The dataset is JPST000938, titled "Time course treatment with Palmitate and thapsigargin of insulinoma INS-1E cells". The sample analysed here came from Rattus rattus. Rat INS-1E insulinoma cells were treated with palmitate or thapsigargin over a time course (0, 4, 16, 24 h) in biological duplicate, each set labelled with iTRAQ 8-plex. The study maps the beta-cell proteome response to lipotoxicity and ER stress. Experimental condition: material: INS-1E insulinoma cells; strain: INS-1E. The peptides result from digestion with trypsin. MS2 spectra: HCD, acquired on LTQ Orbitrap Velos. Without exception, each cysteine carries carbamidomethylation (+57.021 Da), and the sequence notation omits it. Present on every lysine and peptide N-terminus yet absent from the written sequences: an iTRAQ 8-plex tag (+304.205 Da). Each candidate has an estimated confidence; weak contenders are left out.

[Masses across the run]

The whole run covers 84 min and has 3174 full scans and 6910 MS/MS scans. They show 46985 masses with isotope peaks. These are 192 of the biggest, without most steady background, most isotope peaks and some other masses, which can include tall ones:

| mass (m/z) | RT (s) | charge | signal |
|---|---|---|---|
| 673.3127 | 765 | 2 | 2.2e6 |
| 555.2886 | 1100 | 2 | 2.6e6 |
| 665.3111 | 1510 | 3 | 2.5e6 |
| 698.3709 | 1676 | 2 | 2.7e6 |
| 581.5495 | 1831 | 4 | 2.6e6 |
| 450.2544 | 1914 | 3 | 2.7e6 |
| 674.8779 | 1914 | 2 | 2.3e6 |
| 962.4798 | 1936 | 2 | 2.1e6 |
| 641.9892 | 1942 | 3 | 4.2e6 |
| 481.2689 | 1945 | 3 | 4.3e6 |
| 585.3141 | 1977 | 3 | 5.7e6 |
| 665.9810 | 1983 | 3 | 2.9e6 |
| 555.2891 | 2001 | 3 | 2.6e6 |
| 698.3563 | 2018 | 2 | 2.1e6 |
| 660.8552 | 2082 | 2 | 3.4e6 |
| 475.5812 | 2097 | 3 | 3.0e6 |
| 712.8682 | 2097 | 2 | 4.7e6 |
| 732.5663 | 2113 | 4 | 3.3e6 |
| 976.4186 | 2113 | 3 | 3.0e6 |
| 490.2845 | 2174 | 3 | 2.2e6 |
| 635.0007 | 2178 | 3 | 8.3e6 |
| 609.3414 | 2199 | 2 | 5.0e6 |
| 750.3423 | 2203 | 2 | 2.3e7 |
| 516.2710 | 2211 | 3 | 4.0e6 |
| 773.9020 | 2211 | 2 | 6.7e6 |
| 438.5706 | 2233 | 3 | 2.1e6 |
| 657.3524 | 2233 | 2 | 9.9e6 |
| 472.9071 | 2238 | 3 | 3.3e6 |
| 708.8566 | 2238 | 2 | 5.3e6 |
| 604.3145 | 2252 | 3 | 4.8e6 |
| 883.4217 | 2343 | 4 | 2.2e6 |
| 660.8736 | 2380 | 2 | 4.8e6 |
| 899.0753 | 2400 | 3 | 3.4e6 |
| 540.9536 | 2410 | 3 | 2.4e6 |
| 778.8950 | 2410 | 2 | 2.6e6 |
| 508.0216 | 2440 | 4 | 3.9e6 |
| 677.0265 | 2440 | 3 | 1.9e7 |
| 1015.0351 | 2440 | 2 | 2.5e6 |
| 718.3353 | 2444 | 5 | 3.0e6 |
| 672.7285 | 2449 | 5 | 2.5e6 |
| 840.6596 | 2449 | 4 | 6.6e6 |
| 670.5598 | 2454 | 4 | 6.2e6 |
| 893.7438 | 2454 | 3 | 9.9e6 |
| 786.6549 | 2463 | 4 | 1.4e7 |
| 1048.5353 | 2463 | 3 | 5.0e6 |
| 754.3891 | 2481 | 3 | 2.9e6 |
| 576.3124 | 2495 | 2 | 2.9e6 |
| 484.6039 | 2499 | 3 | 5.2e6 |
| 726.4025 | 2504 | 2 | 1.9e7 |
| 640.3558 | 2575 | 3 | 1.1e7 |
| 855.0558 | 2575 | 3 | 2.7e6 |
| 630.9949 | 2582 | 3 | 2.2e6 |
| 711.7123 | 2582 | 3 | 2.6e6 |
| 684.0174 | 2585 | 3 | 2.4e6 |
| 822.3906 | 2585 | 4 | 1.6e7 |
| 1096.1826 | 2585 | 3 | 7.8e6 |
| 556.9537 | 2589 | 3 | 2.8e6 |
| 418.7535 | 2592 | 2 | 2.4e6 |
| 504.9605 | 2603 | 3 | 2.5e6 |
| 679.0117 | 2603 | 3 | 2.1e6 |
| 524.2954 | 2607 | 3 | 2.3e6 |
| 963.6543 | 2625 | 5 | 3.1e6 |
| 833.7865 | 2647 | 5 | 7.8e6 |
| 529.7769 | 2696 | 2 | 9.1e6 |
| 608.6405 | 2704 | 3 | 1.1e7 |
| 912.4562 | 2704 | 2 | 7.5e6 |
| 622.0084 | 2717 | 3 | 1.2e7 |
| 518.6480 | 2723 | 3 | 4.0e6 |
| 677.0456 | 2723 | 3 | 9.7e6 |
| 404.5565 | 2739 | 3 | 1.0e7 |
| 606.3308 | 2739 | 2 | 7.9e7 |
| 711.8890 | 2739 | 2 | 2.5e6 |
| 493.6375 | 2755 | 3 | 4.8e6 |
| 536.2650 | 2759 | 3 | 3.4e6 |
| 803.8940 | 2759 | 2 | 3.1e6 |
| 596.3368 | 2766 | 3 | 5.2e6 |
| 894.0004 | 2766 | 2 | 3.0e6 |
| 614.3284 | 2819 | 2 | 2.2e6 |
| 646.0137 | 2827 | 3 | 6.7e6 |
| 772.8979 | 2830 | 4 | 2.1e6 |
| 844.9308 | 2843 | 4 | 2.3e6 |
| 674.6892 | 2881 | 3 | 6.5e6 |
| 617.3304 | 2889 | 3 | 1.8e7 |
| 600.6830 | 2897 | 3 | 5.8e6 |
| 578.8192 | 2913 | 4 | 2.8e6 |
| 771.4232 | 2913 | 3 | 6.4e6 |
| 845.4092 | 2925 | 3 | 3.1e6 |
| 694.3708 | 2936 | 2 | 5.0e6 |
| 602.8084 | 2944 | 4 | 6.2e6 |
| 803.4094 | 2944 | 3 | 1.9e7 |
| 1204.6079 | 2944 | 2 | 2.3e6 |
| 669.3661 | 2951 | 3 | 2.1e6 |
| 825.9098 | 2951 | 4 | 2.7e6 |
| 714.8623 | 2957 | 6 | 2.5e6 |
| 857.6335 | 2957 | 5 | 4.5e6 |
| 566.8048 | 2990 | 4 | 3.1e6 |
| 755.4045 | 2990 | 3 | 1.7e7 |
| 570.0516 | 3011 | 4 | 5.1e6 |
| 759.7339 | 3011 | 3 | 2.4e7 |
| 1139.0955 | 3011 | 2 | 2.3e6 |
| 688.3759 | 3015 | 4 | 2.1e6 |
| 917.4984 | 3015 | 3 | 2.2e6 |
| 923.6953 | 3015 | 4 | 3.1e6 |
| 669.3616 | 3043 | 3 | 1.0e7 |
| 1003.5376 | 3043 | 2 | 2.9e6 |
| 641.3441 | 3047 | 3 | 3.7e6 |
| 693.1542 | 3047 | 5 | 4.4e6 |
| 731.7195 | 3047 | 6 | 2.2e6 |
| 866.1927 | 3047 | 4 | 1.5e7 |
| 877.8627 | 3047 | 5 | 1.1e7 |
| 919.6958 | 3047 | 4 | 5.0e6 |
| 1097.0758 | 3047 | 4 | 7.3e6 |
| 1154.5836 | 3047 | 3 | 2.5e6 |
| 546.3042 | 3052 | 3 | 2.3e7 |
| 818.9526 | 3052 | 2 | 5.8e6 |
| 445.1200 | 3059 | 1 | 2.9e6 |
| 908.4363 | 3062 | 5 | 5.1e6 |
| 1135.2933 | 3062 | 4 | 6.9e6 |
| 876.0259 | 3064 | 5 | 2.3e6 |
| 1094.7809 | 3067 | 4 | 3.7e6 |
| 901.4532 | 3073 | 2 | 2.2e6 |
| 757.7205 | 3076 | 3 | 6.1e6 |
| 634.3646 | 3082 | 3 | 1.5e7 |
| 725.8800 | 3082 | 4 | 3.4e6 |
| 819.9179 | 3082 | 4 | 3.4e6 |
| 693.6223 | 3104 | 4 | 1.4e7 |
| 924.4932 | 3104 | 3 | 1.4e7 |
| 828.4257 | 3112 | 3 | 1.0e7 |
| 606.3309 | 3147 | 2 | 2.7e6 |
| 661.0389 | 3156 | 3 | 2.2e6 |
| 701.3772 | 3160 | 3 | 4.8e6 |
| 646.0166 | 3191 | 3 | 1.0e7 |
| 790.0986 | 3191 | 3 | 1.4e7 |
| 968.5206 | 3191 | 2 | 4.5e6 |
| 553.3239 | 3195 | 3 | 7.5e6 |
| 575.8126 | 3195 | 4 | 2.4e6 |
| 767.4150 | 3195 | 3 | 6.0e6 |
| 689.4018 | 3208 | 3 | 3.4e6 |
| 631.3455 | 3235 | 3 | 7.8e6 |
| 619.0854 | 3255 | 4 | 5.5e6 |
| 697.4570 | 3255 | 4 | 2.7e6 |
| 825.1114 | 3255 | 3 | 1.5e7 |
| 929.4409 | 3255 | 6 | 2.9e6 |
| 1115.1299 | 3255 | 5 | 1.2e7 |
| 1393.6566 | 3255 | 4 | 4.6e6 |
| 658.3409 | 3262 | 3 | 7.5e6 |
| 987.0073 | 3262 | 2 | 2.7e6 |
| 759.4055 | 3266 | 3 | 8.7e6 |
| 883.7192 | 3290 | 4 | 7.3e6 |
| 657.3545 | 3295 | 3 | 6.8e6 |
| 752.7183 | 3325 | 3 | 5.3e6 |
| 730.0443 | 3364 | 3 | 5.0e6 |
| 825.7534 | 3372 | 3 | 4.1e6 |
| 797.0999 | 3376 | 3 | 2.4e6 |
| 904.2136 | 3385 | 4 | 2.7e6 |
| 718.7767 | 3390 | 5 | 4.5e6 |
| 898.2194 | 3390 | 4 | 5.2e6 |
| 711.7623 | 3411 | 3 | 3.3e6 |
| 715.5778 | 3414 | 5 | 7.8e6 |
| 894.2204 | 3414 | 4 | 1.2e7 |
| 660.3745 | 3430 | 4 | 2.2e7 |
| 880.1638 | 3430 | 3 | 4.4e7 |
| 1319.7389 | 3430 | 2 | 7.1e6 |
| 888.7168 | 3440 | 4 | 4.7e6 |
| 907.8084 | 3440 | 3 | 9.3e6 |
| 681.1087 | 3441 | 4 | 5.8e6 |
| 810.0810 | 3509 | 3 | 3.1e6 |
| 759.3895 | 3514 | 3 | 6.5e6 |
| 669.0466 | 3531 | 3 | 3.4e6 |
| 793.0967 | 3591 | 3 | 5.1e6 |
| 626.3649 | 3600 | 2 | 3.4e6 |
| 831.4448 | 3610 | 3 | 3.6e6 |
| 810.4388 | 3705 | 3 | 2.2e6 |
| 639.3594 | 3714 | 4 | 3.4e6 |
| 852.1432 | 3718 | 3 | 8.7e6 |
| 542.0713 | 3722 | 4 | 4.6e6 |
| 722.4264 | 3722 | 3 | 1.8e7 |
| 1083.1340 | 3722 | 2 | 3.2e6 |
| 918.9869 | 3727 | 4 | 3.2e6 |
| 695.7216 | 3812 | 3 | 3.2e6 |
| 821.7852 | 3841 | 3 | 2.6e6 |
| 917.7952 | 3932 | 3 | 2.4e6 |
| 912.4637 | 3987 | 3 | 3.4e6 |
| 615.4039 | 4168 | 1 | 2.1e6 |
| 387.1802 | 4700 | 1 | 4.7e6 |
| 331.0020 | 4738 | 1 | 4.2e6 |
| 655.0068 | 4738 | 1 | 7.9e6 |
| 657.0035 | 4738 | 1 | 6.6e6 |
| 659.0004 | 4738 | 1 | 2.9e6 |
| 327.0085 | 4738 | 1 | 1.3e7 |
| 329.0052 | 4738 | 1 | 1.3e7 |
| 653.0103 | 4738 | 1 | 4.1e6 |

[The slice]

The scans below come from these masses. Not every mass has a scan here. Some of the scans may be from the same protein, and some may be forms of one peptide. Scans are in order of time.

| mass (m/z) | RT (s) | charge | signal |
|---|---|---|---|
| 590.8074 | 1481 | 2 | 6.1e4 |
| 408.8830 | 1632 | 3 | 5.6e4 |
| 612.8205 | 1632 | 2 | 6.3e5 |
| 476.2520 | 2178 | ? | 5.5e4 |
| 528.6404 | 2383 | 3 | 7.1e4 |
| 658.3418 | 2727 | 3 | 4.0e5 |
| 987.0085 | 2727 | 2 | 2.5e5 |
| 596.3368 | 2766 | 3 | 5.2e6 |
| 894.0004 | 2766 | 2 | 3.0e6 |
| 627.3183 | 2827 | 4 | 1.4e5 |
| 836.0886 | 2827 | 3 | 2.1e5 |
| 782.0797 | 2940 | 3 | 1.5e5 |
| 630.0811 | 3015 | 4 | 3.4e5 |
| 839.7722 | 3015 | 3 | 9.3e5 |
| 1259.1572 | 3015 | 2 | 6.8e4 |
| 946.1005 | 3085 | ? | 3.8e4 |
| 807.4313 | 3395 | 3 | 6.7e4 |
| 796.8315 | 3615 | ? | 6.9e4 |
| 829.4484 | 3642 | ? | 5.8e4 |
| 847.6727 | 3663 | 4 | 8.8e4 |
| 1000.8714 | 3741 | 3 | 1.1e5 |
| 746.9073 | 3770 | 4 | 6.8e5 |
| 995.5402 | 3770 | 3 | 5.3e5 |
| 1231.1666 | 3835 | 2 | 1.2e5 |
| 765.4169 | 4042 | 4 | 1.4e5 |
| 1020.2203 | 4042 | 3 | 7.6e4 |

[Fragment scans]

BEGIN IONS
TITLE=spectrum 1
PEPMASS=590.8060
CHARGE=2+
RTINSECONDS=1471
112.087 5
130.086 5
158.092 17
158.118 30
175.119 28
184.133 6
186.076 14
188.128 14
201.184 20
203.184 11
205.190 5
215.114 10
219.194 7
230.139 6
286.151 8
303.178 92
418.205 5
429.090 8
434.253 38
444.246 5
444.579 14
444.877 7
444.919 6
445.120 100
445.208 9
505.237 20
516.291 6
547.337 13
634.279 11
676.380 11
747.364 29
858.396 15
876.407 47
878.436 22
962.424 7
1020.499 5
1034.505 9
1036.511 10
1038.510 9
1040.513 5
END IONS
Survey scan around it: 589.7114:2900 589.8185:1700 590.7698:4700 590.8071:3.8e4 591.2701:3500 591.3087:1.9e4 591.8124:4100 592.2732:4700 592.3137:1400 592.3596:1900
Putative IDs:
1. ELESDAGR 95%
From: Histone-lysine N-methyltransferase, H3 lysine-79 specific (Dot1l, A6K8H0, Rattus norvegicus)
Ions assigned: imm R-NH3 at 112.087, y1-NH3+ at 158.092, y1+ at 175.119, y2-NH3+ at 215.114, y3-NH3+ at 286.151, y3+ at 303.178, y4+ at 418.205, b1+ at 434.253, y5+ at 505.237, b2+ at 547.337, y6+ at 634.279, b3+ at 676.380, y7+ at 747.364, b5+ at 878.436

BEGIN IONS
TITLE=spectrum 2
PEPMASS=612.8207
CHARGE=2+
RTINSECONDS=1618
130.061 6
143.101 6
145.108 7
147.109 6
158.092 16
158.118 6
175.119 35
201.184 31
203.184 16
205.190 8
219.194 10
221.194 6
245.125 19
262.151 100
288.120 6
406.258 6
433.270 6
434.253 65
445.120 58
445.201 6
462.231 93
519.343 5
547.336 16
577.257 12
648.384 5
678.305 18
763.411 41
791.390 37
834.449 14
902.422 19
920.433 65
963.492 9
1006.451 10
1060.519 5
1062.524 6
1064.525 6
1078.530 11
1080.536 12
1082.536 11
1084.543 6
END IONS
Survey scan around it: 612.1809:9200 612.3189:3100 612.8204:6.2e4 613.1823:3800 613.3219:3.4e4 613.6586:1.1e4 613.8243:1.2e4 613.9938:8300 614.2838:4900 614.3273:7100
Putative IDs:
1. ELTDAESR 99%
From: Transcription factor EB (Tfeb, A0A8I6ATP3, Rattus norvegicus)
Ions assigned: y1-NH3+ at 158.092, y1+ at 175.119, y2-NH3+ at 245.125, y2+ at 262.151, internal-TDA at 288.120, a1+ at 406.258, b1+ at 434.253, y4-NH3+ at 445.201, y4+ at 462.231, a2+ at 519.343, b2+ at 547.336, y5+ at 577.257, b3+ at 648.384, y6+ at 678.305, b4+ at 763.411, y7+ at 791.390, b5+ at 834.449, b6+ at 963.492

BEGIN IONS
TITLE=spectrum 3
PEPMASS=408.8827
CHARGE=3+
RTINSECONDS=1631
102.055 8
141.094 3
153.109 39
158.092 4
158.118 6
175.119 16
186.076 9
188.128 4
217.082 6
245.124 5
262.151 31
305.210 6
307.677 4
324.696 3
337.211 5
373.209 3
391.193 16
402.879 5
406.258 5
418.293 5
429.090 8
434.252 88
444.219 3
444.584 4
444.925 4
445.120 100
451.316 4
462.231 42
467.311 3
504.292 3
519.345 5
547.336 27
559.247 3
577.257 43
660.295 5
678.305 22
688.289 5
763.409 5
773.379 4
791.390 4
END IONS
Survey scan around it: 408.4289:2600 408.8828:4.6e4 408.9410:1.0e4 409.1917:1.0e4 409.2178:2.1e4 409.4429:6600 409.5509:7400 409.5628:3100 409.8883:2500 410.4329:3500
The same neutral mass as scan 2, at another charge and at about the same time. The peaks in common include scan 2's b2+, b4+, y1+, y2+, y4+, y5+, y6+ and y7+.
Putative IDs:
1. ELTDAESR 99%
From: Transcription factor EB (Tfeb, A0A8I6ATP3, Rattus norvegicus)
Ions assigned: imm E at 102.055, y1-NH3+ at 158.092, y1+ at 175.119, internal-TD at 217.082, y2-NH3+ at 245.124, y2+ at 262.151, intact tag at 305.210, y3+ at 391.193, parent-H2O+++ at 402.879, a1+ at 406.258, b1+ at 434.252, y4-H2O+ at 444.219, y4+ at 462.231, a2+ at 519.345, b2+ at 547.336, y5-H2O+ at 559.247, y5+ at 577.257, y6-H2O+ at 660.295, y6+ at 678.305, b4+ at 763.409, y7-H2O+ at 773.379, y7+ at 791.390

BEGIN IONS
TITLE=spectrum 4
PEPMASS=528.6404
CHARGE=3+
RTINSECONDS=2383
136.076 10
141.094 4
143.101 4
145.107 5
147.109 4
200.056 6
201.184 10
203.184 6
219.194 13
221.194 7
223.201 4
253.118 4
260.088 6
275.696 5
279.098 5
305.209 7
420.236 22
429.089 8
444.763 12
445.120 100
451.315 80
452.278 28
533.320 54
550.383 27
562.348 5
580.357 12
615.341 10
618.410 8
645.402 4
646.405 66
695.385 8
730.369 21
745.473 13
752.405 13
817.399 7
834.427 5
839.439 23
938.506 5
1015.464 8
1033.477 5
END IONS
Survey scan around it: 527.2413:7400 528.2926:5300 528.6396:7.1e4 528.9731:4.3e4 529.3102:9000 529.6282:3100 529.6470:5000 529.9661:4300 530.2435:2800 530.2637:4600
Putative IDs:
1. DLIVSGDEK 99%
From: Gem-associated protein 5 (Gemin5, D3ZGD0, Rattus norvegicus)
Ions assigned: internal-SGD at 260.088, intact tag at 305.209, b1+ at 420.236, y1+ at 451.315, b2+ at 533.320, y2-H2O+ at 562.348, y2+ at 580.357, a3+ at 618.410, b3+ at 646.405, y3+ at 695.385, b4+ at 745.473, y4+ at 752.405, y5+ at 839.439, y6+ at 938.506

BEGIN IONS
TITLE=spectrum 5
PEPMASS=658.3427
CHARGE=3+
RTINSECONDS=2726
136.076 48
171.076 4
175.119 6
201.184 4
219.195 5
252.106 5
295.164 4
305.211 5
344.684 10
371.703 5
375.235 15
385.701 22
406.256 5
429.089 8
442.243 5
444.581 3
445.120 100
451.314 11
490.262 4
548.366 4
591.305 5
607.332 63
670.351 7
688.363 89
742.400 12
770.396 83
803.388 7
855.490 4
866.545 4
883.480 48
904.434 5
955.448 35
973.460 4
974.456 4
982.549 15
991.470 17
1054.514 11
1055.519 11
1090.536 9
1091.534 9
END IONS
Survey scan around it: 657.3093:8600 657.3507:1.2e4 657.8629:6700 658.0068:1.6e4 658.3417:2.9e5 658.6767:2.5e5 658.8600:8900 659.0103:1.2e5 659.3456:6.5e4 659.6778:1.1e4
Putative IDs:
1. TSNYLVSTDPTDLSR 99%
From: Tubby-like protein (Tulp3, F1M656, Rattus norvegicus)
Ions assigned: imm Y at 136.076, y1+ at 175.119, intact tag at 305.211, y6++ at 344.684, y3+ at 375.235, b1+ at 406.256, y4+ at 490.262, y5+ at 591.305, b3+ at 607.332, y6-H2O+ at 670.351, y6+ at 688.363, a4+ at 742.400, b4+ at 770.396, y7+ at 803.388, a5+ at 855.490, b5+ at 883.480, y8+ at 904.434, y9-H2O+ at 973.460, y9-H2O+ M+1 at 974.456, b6+ at 982.549, y9+ at 991.470, y10+ at 1090.536, y10+ M+1 at 1091.534

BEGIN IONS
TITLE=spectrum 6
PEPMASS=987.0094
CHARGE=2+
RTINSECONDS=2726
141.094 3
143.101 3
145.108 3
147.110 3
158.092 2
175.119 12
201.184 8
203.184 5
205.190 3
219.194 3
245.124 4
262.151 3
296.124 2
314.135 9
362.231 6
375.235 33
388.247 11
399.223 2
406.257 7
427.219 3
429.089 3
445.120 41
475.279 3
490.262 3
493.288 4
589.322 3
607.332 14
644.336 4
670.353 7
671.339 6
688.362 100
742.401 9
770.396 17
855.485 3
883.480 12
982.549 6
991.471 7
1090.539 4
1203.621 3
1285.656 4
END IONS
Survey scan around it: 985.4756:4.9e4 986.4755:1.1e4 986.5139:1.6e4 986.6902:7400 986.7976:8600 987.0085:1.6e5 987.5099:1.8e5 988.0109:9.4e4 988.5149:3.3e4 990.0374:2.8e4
The same neutral mass as scan 5, at another charge and at about the same time. Recurring here: scan 5's b5+, b6+, y1+, y3+, y4+, y6+, y9+ and y10+.
Putative IDs:
1. TSNYLVSTDPTDLSR 99%
From: Tubby-like protein (Tulp3, F1M656, Rattus norvegicus)
Ions assigned: y1-NH3+ at 158.092, y1+ at 175.119, y2-NH3+ at 245.124, y2+ at 262.151, internal-TDP-H2O at 296.124, internal-TDP at 314.135, y3+ at 375.235, b1+ at 406.257, internal-PTDL at 427.219, b2-H2O+ at 475.279, y4+ at 490.262, b2+ at 493.288, b3-H2O+ at 589.322, b3+ at 607.332, y6-H2O+ at 670.353, y6-NH3+ at 671.339, y6+ at 688.362, a4+ at 742.401, b4+ at 770.396, a5+ at 855.485, b5+ at 883.480, b6+ at 982.549, y9+ at 991.471, y10+ at 1090.539, y11+ at 1203.621, b9+ at 1285.656

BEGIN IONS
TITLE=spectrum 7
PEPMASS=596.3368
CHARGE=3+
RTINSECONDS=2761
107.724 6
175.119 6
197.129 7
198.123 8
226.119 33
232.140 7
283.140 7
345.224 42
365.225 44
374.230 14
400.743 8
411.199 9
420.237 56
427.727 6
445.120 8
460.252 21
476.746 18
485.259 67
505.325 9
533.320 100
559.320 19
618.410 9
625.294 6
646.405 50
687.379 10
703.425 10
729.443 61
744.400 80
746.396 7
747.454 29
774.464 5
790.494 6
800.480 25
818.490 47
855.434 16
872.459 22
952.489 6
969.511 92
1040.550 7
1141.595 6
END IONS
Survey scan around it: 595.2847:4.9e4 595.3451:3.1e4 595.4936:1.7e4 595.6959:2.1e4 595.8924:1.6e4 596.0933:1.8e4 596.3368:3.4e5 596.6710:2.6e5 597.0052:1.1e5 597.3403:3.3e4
Putative IDs:
1. DLITAPQGQVDLGR 99%
From: Farnesyl pyrophosphate synthase (Fdps, P05369, Rattus norvegicus)
Ions assigned: y1+ at 175.119, internal-PQ-CO at 198.123, internal-PQ at 226.119, y2+ at 232.140, internal-PQG at 283.140, y3+ at 345.224, internal-PQGQ at 411.199, b1+ at 420.237, y8-H2O++ at 427.727, y4+ at 460.252, y9-NH3++ at 476.746, y9++ at 485.259, a2+ at 505.325, b2+ at 533.320, y5+ at 559.320, a3+ at 618.410, internal-PQGQVD at 625.294, b3+ at 646.405, y6+ at 687.379, b4-H2O+ at 729.443, y7+ at 744.400, b4+ at 747.454, a5+ at 790.494, b5-H2O+ at 800.480, b5+ at 818.490, y8-NH3+ at 855.434, y8+ at 872.459, y9-NH3+ at 952.489, y9+ at 969.511, y10+ at 1040.550, y11+ at 1141.595

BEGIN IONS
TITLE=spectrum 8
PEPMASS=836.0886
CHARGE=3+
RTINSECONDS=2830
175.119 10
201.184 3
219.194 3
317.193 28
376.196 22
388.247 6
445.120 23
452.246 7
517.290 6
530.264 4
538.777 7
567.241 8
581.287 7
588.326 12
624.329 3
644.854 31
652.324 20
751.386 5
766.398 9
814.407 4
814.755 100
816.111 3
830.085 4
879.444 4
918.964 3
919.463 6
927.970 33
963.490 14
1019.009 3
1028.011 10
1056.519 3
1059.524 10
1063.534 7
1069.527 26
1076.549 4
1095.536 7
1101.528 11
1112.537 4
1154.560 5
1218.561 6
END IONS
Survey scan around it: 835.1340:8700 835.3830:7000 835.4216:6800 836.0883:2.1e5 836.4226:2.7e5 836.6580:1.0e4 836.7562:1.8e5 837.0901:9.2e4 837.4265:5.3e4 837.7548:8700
Putative IDs:
1. M(+15.99)EAPPEGADLVPLDRYDAAR 99%
From: Calmodulin-regulated spectrin-associated protein 1 (Camsap1, D3Z8E6, Rattus norvegicus)
Ions assigned: y1+ at 175.119, y3+ at 317.193, y6++ at 376.196, b1+ at 452.246, b2-CH4SO+ at 517.290, y9-NH3++ at 530.264, y9++ at 538.777, internal-PPEGAD at 567.241, b2+ at 581.287, b3-CH4SO+ at 588.326, a3+ at 624.329, y11++ at 644.854, b3+ at 652.324, y6+ at 751.386, y14++ at 766.398, parent-CH4SO+++ at 814.755, parent-H2O+++ at 830.085, y16++ at 879.444, y17-H2O++ at 918.964, y17-NH3++ at 919.463, y17++ at 927.970, y18++ at 963.490, y19-H2O++ at 1019.009, y19++ at 1028.011, y9-NH3+ at 1059.524, y9+ at 1076.549, b17++ at 1095.536, b9-CH4SO+ at 1154.560, b9+ at 1218.561

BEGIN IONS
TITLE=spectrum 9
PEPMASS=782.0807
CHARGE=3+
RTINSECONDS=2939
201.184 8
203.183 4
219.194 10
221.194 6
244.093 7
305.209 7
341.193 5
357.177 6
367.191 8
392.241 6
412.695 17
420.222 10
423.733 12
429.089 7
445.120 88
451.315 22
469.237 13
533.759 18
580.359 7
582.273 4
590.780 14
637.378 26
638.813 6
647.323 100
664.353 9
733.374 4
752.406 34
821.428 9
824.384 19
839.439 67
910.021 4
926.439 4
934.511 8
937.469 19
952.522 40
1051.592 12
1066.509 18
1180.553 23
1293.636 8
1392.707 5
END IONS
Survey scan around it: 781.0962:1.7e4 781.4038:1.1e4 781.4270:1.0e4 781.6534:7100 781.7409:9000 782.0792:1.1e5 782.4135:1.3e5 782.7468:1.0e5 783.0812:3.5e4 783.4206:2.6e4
Putative IDs:
1. SGTNCLENLVISN(+0.98)GEK 75%
From: Brefeldin A-inhibited guanine nucleotide-exchange protein 2 (Arfgef2, Q7TSU1, Rattus norvegicus), if the peptide is right
Ions assigned: internal-EN at 244.093, intact tag at 305.209, internal-LEN at 357.177, b1+ at 392.241, y5++ at 420.222, y1+ at 451.315, y2+ at 580.359, y3+ at 637.378, b4-NH3+ at 647.323, b4+ at 664.353, y4+ at 752.406, y5-H2O+ at 821.428, b5+ at 824.384, y5+ at 839.439, y6-H2O+ at 934.511, b6+ at 937.469, y6+ at 952.522, y7+ at 1051.592, b7+ at 1066.509, b8+ at 1180.553, b9+ at 1293.636, b10+ at 1392.707

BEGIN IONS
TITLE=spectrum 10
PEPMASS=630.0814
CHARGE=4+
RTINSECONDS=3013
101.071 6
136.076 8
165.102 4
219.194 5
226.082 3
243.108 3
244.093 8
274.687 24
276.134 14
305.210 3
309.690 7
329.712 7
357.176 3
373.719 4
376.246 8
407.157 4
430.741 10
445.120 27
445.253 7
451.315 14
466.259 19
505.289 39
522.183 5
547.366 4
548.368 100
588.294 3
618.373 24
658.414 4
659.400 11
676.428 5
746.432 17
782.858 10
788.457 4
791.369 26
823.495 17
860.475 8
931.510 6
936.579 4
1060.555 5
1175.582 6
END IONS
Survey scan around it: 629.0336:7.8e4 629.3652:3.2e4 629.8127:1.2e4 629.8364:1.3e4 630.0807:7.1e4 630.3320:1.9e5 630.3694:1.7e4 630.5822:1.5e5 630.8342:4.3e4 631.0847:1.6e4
Putative IDs:
1. AEIQNAEDYNEIFQPK 99%
From: Katanin p80 WD40 repeat-containing subunit B1 (Katnb1, A0A0G2JX20, Rattus norvegicus)
Ions assigned: imm Q at 101.071, imm Y at 136.076, internal-NE-H2O at 226.082, internal-QN at 243.108, internal-NE at 244.093, y2++ at 274.687, internal-FQ at 276.134, intact tag at 305.210, internal-NEI at 357.176, b1+ at 376.246, internal-YNE at 407.157, y1+ at 451.315, b2+ at 505.289, internal-EDYN at 522.183, y2+ at 548.368, b3+ at 618.373, y3-H2O+ at 658.414, y3-NH3+ at 659.400, y3+ at 676.428, b4+ at 746.432, y4+ at 823.495, b5+ at 860.475, b6+ at 931.510, y5+ at 936.579, b7+ at 1060.555, b8+ at 1175.582

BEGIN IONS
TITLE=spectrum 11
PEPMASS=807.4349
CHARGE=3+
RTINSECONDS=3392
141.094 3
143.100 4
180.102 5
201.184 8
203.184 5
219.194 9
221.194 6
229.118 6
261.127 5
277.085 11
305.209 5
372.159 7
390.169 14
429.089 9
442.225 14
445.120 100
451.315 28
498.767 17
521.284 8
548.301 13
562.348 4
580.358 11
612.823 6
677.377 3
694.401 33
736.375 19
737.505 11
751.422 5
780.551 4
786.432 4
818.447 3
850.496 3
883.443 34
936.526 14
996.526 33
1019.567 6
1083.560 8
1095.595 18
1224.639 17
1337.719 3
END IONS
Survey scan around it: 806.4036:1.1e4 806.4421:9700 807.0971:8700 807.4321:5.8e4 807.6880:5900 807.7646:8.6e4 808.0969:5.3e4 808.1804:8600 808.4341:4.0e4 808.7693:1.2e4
Putative IDs:
1. TDSQFLVEIM(+15.99)EINEK 99%
From: HscB mitochondrial iron-sulfur cluster co-chaperone (Hscb, A0A8I6A2K9, Rattus norvegicus)
Ions assigned: internal-VE at 229.118, internal-IM(+15.99) at 261.127, internal-M(+15.99)E at 277.085, intact tag at 305.209, internal-EIM(+15.99)-H2O at 372.159, internal-EIM(+15.99) at 390.169, y1+ at 451.315, b2+ at 521.284, y2-H2O+ at 562.348, y2+ at 580.358, y3-NH3+ at 677.377, y3+ at 694.401, b4+ at 736.375, b5+ at 883.443, y5+ at 936.526, b6+ at 996.526, y6-CH4SO+ at 1019.567, y6+ at 1083.560, b7+ at 1095.595, b8+ at 1224.639, b9+ at 1337.719

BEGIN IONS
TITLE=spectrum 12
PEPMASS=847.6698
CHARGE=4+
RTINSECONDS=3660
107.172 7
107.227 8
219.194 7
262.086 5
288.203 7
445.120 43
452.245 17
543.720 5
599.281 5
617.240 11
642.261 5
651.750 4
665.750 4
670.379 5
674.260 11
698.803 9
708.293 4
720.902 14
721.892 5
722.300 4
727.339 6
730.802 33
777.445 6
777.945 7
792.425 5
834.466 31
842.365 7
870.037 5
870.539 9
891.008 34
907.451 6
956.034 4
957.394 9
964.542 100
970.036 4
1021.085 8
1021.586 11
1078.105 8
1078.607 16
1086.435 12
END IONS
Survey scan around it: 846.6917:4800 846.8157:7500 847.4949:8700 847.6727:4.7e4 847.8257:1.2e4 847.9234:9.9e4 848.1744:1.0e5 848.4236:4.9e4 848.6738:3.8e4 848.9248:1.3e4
Putative IDs:
1. M(+31.99)MQDDEM(+15.99)NIFINLTKDEFVELR 55%
2. MM(+31.99)QDDEM(+15.99)NIFINLTKDEFVELR 30%
Localization is not certain.
From: Dual specificity calcium/calmodulin-dependent 3',5'-cyclic nucleotide phosphodiesterase 1B (Pde1b, Q01066, Rattus norvegicus)
Ions assigned for the leading candidate: internal-M(+15.99)N at 262.086, y2+ at 288.203, b2+ at 599.281, y8++ at 670.379, y9++ at 720.902, b3+ at 727.339, y10++ at 777.445, y10++ M+1 at 777.945, y6+ at 792.425, y11++ at 834.466, b4+ at 842.365, y12++ at 891.008, y7+ at 907.451, y13-NH3++ at 956.034, b5+ at 957.394, y13++ at 964.542, y14++ at 1021.085, y14++ M+1 at 1021.586, y15++ at 1078.105, y15++ M+1 at 1078.607, b6+ at 1086.435

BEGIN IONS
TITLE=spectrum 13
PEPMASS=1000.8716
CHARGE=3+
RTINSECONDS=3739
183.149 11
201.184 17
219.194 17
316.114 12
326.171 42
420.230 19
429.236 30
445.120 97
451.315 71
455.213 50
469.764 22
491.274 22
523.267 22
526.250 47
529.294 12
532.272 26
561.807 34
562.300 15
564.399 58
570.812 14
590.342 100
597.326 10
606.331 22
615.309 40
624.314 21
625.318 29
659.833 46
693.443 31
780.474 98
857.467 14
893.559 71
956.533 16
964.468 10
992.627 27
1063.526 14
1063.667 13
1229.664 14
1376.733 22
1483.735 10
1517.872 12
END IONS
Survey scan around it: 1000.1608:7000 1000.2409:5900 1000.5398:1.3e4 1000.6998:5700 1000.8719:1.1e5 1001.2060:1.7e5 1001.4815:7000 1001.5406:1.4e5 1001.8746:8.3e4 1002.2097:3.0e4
Putative IDs:
1. GEVP(+15.99)CTVTTAFPLDEAVLSELK 70%
From: ATP synthase peripheral stalk subunit OSCP, mitochondrial (Atp5po, Q06647, Rattus norvegicus), if the peptide is right
Ions assigned: internal-DEA at 316.114, internal-PLD at 326.171, internal-VLSE at 429.236, y1+ at 451.315, internal-PLDE at 455.213, b2+ at 491.274, internal-PLDEA at 526.250, y2+ at 564.399, b3+ at 590.342, internal-PLDEAV at 625.318, y3+ at 693.443, y4+ at 780.474, y5+ at 893.559, b6+ at 964.468, y6+ at 992.627, b7+ at 1063.526, y7+ at 1063.667, b11+ at 1483.735, y11+ at 1517.872

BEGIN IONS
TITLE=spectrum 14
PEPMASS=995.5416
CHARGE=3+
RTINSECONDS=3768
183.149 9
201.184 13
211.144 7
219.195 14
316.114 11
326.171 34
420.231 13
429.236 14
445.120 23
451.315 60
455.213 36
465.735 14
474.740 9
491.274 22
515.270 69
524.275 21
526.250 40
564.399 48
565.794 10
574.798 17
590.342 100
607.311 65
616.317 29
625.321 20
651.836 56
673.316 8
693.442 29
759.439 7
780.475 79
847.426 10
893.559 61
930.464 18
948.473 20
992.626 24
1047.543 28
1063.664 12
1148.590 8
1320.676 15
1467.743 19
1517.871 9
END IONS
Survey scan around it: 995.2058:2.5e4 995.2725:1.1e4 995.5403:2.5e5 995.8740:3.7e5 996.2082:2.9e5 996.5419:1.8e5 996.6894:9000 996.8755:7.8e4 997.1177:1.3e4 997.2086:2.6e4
Putative IDs:
1. GEVPCTVTTAFPLDEAVLSELK 99%
From: ATP synthase peripheral stalk subunit OSCP, mitochondrial (Atp5po, Q06647, Rattus norvegicus)
Ions assigned: internal-PL-CO at 183.149, internal-PL at 211.144, internal-DEA at 316.114, internal-EVP at 326.171, internal-VLSE at 429.236, y1+ at 451.315, internal-PLDE at 455.213, b2+ at 491.274, internal-PLDEA at 526.250, y2+ at 564.399, b3+ at 590.342, internal-PLDEAV at 625.321, y3+ at 693.442, y11++ at 759.439, y4+ at 780.475, b5+ at 847.426, y5+ at 893.559, b6-H2O+ at 930.464, b6+ at 948.473, y6+ at 992.626, b7+ at 1047.543, y7+ at 1063.664, b8+ at 1148.590, b10+ at 1320.676, b11+ at 1467.743, y11+ at 1517.871

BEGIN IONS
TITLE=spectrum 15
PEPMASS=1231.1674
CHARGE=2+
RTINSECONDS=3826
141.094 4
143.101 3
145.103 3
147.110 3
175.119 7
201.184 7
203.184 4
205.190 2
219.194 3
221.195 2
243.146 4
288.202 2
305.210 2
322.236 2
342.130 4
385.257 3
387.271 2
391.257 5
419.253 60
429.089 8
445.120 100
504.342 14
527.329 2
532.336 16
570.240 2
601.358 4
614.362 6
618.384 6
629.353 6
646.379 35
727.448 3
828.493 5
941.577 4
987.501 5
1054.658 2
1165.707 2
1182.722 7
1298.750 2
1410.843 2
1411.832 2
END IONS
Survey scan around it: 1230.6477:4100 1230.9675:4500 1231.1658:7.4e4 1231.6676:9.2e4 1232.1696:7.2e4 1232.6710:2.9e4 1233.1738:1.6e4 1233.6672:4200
Putative IDs:
1. NLNPEDIDQLITISGM(+15.99)VIR 90%
From: DNA replication licensing factor MCM4 (Mcm4, A6JSR9, Rattus norvegicus)
Ions assigned: y1+ at 175.119, y2+ at 288.202, intact tag at 305.210, internal-PED at 342.130, y3+ at 387.271, a1+ at 391.257, b1+ at 419.253, a2+ at 504.342, y5-CH4SO+ at 527.329, b2+ at 532.336, internal-PEDID at 570.240, y6-CH4SO+ at 614.362, a3+ at 618.384, b3-NH3+ at 629.353, b3+ at 646.379, y7-CH4SO+ at 727.448, y8-CH4SO+ at 828.493, y9-CH4SO+ at 941.577, b6+ at 987.501, y10-CH4SO+ at 1054.658, y11-CH4SO+ at 1182.722, y13-CH4SO+ at 1410.843, y13-CH4SO+ M+1 at 1411.832

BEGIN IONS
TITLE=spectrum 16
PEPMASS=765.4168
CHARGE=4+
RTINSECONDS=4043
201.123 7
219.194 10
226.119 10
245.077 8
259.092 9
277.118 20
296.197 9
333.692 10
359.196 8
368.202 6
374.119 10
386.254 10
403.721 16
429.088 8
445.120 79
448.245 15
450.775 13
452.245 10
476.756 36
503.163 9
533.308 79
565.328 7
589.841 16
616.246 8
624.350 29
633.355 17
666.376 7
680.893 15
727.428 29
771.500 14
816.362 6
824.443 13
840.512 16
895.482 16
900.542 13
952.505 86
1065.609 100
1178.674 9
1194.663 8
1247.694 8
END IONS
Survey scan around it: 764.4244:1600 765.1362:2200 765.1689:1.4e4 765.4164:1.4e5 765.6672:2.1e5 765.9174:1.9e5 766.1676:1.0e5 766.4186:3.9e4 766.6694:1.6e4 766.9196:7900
Putative IDs:
1. M(+15.99)ITSAAGIISLLDEEEPQLKEF 99%
From: 26S proteasome non-ATPase regulatory subunit 1 (Psmd1, O88761, Rattus norvegicus)
Ions assigned: internal-IS at 201.123, internal-PQ at 226.119, internal-DE at 245.077, internal-EE at 259.092, y2-H2O+ at 277.118, internal-DEE at 374.119, b1+ at 452.245, internal-DEEE at 503.163, y6++ at 533.308, b2+ at 565.328, b3+ at 666.376, y3+ at 727.428, internal-PQLK at 771.500, b5+ at 824.443, y4+ at 840.512, b6+ at 895.482, internal-PQLKE at 900.542, b7+ at 952.505, b9+ at 1178.674, y7+ at 1194.663

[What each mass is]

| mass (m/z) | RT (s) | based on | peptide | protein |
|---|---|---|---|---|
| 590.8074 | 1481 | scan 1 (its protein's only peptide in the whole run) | ELESDAGR | Dot1l (rests on one peptide) |
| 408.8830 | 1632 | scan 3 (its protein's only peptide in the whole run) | ELTDAESR | Tfeb (rests on one peptide) |
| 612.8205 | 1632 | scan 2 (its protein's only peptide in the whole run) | ELTDAESR | Tfeb (rests on one peptide) |
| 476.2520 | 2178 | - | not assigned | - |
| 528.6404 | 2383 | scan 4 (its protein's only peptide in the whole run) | DLIVSGDEK | Gemin5 (rests on one peptide) |
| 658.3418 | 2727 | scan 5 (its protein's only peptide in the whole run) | TSNYLVSTDPTDLSR | Tulp3 (rests on one peptide) |
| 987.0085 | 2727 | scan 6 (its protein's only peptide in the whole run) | TSNYLVSTDPTDLSR | Tulp3 (rests on one peptide) |
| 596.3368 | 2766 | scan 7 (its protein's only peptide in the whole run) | DLITAPQGQVDLGR | Fdps (rests on one peptide) |
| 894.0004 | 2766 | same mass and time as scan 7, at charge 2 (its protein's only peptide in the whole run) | DLITAPQGQVDLGR | Fdps (rests on one peptide) |
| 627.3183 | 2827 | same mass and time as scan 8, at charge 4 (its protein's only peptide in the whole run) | M(+15.99)EAPPEGADLVPLDRYDAAR | Camsap1 (rests on one peptide) |
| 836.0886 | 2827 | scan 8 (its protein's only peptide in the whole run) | M(+15.99)EAPPEGADLVPLDRYDAAR | Camsap1 (rests on one peptide) |
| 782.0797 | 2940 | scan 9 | SGTNCLENLVISN(+0.98)GEK (uncertain) | Arfgef2, if the peptide is right |
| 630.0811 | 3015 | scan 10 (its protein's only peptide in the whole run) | AEIQNAEDYNEIFQPK | Katnb1 (rests on one peptide) |
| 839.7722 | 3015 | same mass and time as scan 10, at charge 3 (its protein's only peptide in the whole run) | AEIQNAEDYNEIFQPK | Katnb1 (rests on one peptide) |
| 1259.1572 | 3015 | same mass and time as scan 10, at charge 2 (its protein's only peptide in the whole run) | AEIQNAEDYNEIFQPK | Katnb1 (rests on one peptide) |
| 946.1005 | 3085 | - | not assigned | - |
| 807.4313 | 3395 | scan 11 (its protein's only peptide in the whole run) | TDSQFLVEIM(+15.99)EINEK | Hscb (rests on one peptide) |
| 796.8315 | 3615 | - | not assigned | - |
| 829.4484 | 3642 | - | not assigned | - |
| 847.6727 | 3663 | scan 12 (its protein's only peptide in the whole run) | M(+31.99)MQDDEM(+15.99)NIFINLTKDEFVELR (site uncertain) | Pde1b (rests on one peptide) |
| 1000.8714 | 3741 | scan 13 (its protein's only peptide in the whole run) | GEVP(+15.99)CTVTTAFPLDEAVLSELK (uncertain) | Atp5po, if the peptide is right (rests on one peptide) |
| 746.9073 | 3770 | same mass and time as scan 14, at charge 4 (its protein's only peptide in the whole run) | GEVPCTVTTAFPLDEAVLSELK | Atp5po (rests on one peptide) |
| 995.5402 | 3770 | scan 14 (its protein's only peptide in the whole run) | GEVPCTVTTAFPLDEAVLSELK | Atp5po (rests on one peptide) |
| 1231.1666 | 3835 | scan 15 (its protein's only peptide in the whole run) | NLNPEDIDQLITISGM(+15.99)VIR | Mcm4 (rests on one peptide) |
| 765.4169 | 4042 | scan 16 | M(+15.99)ITSAAGIISLLDEEEPQLKEF | Psmd1 |
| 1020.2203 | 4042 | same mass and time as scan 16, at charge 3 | M(+15.99)ITSAAGIISLLDEEEPQLKEF | Psmd1 |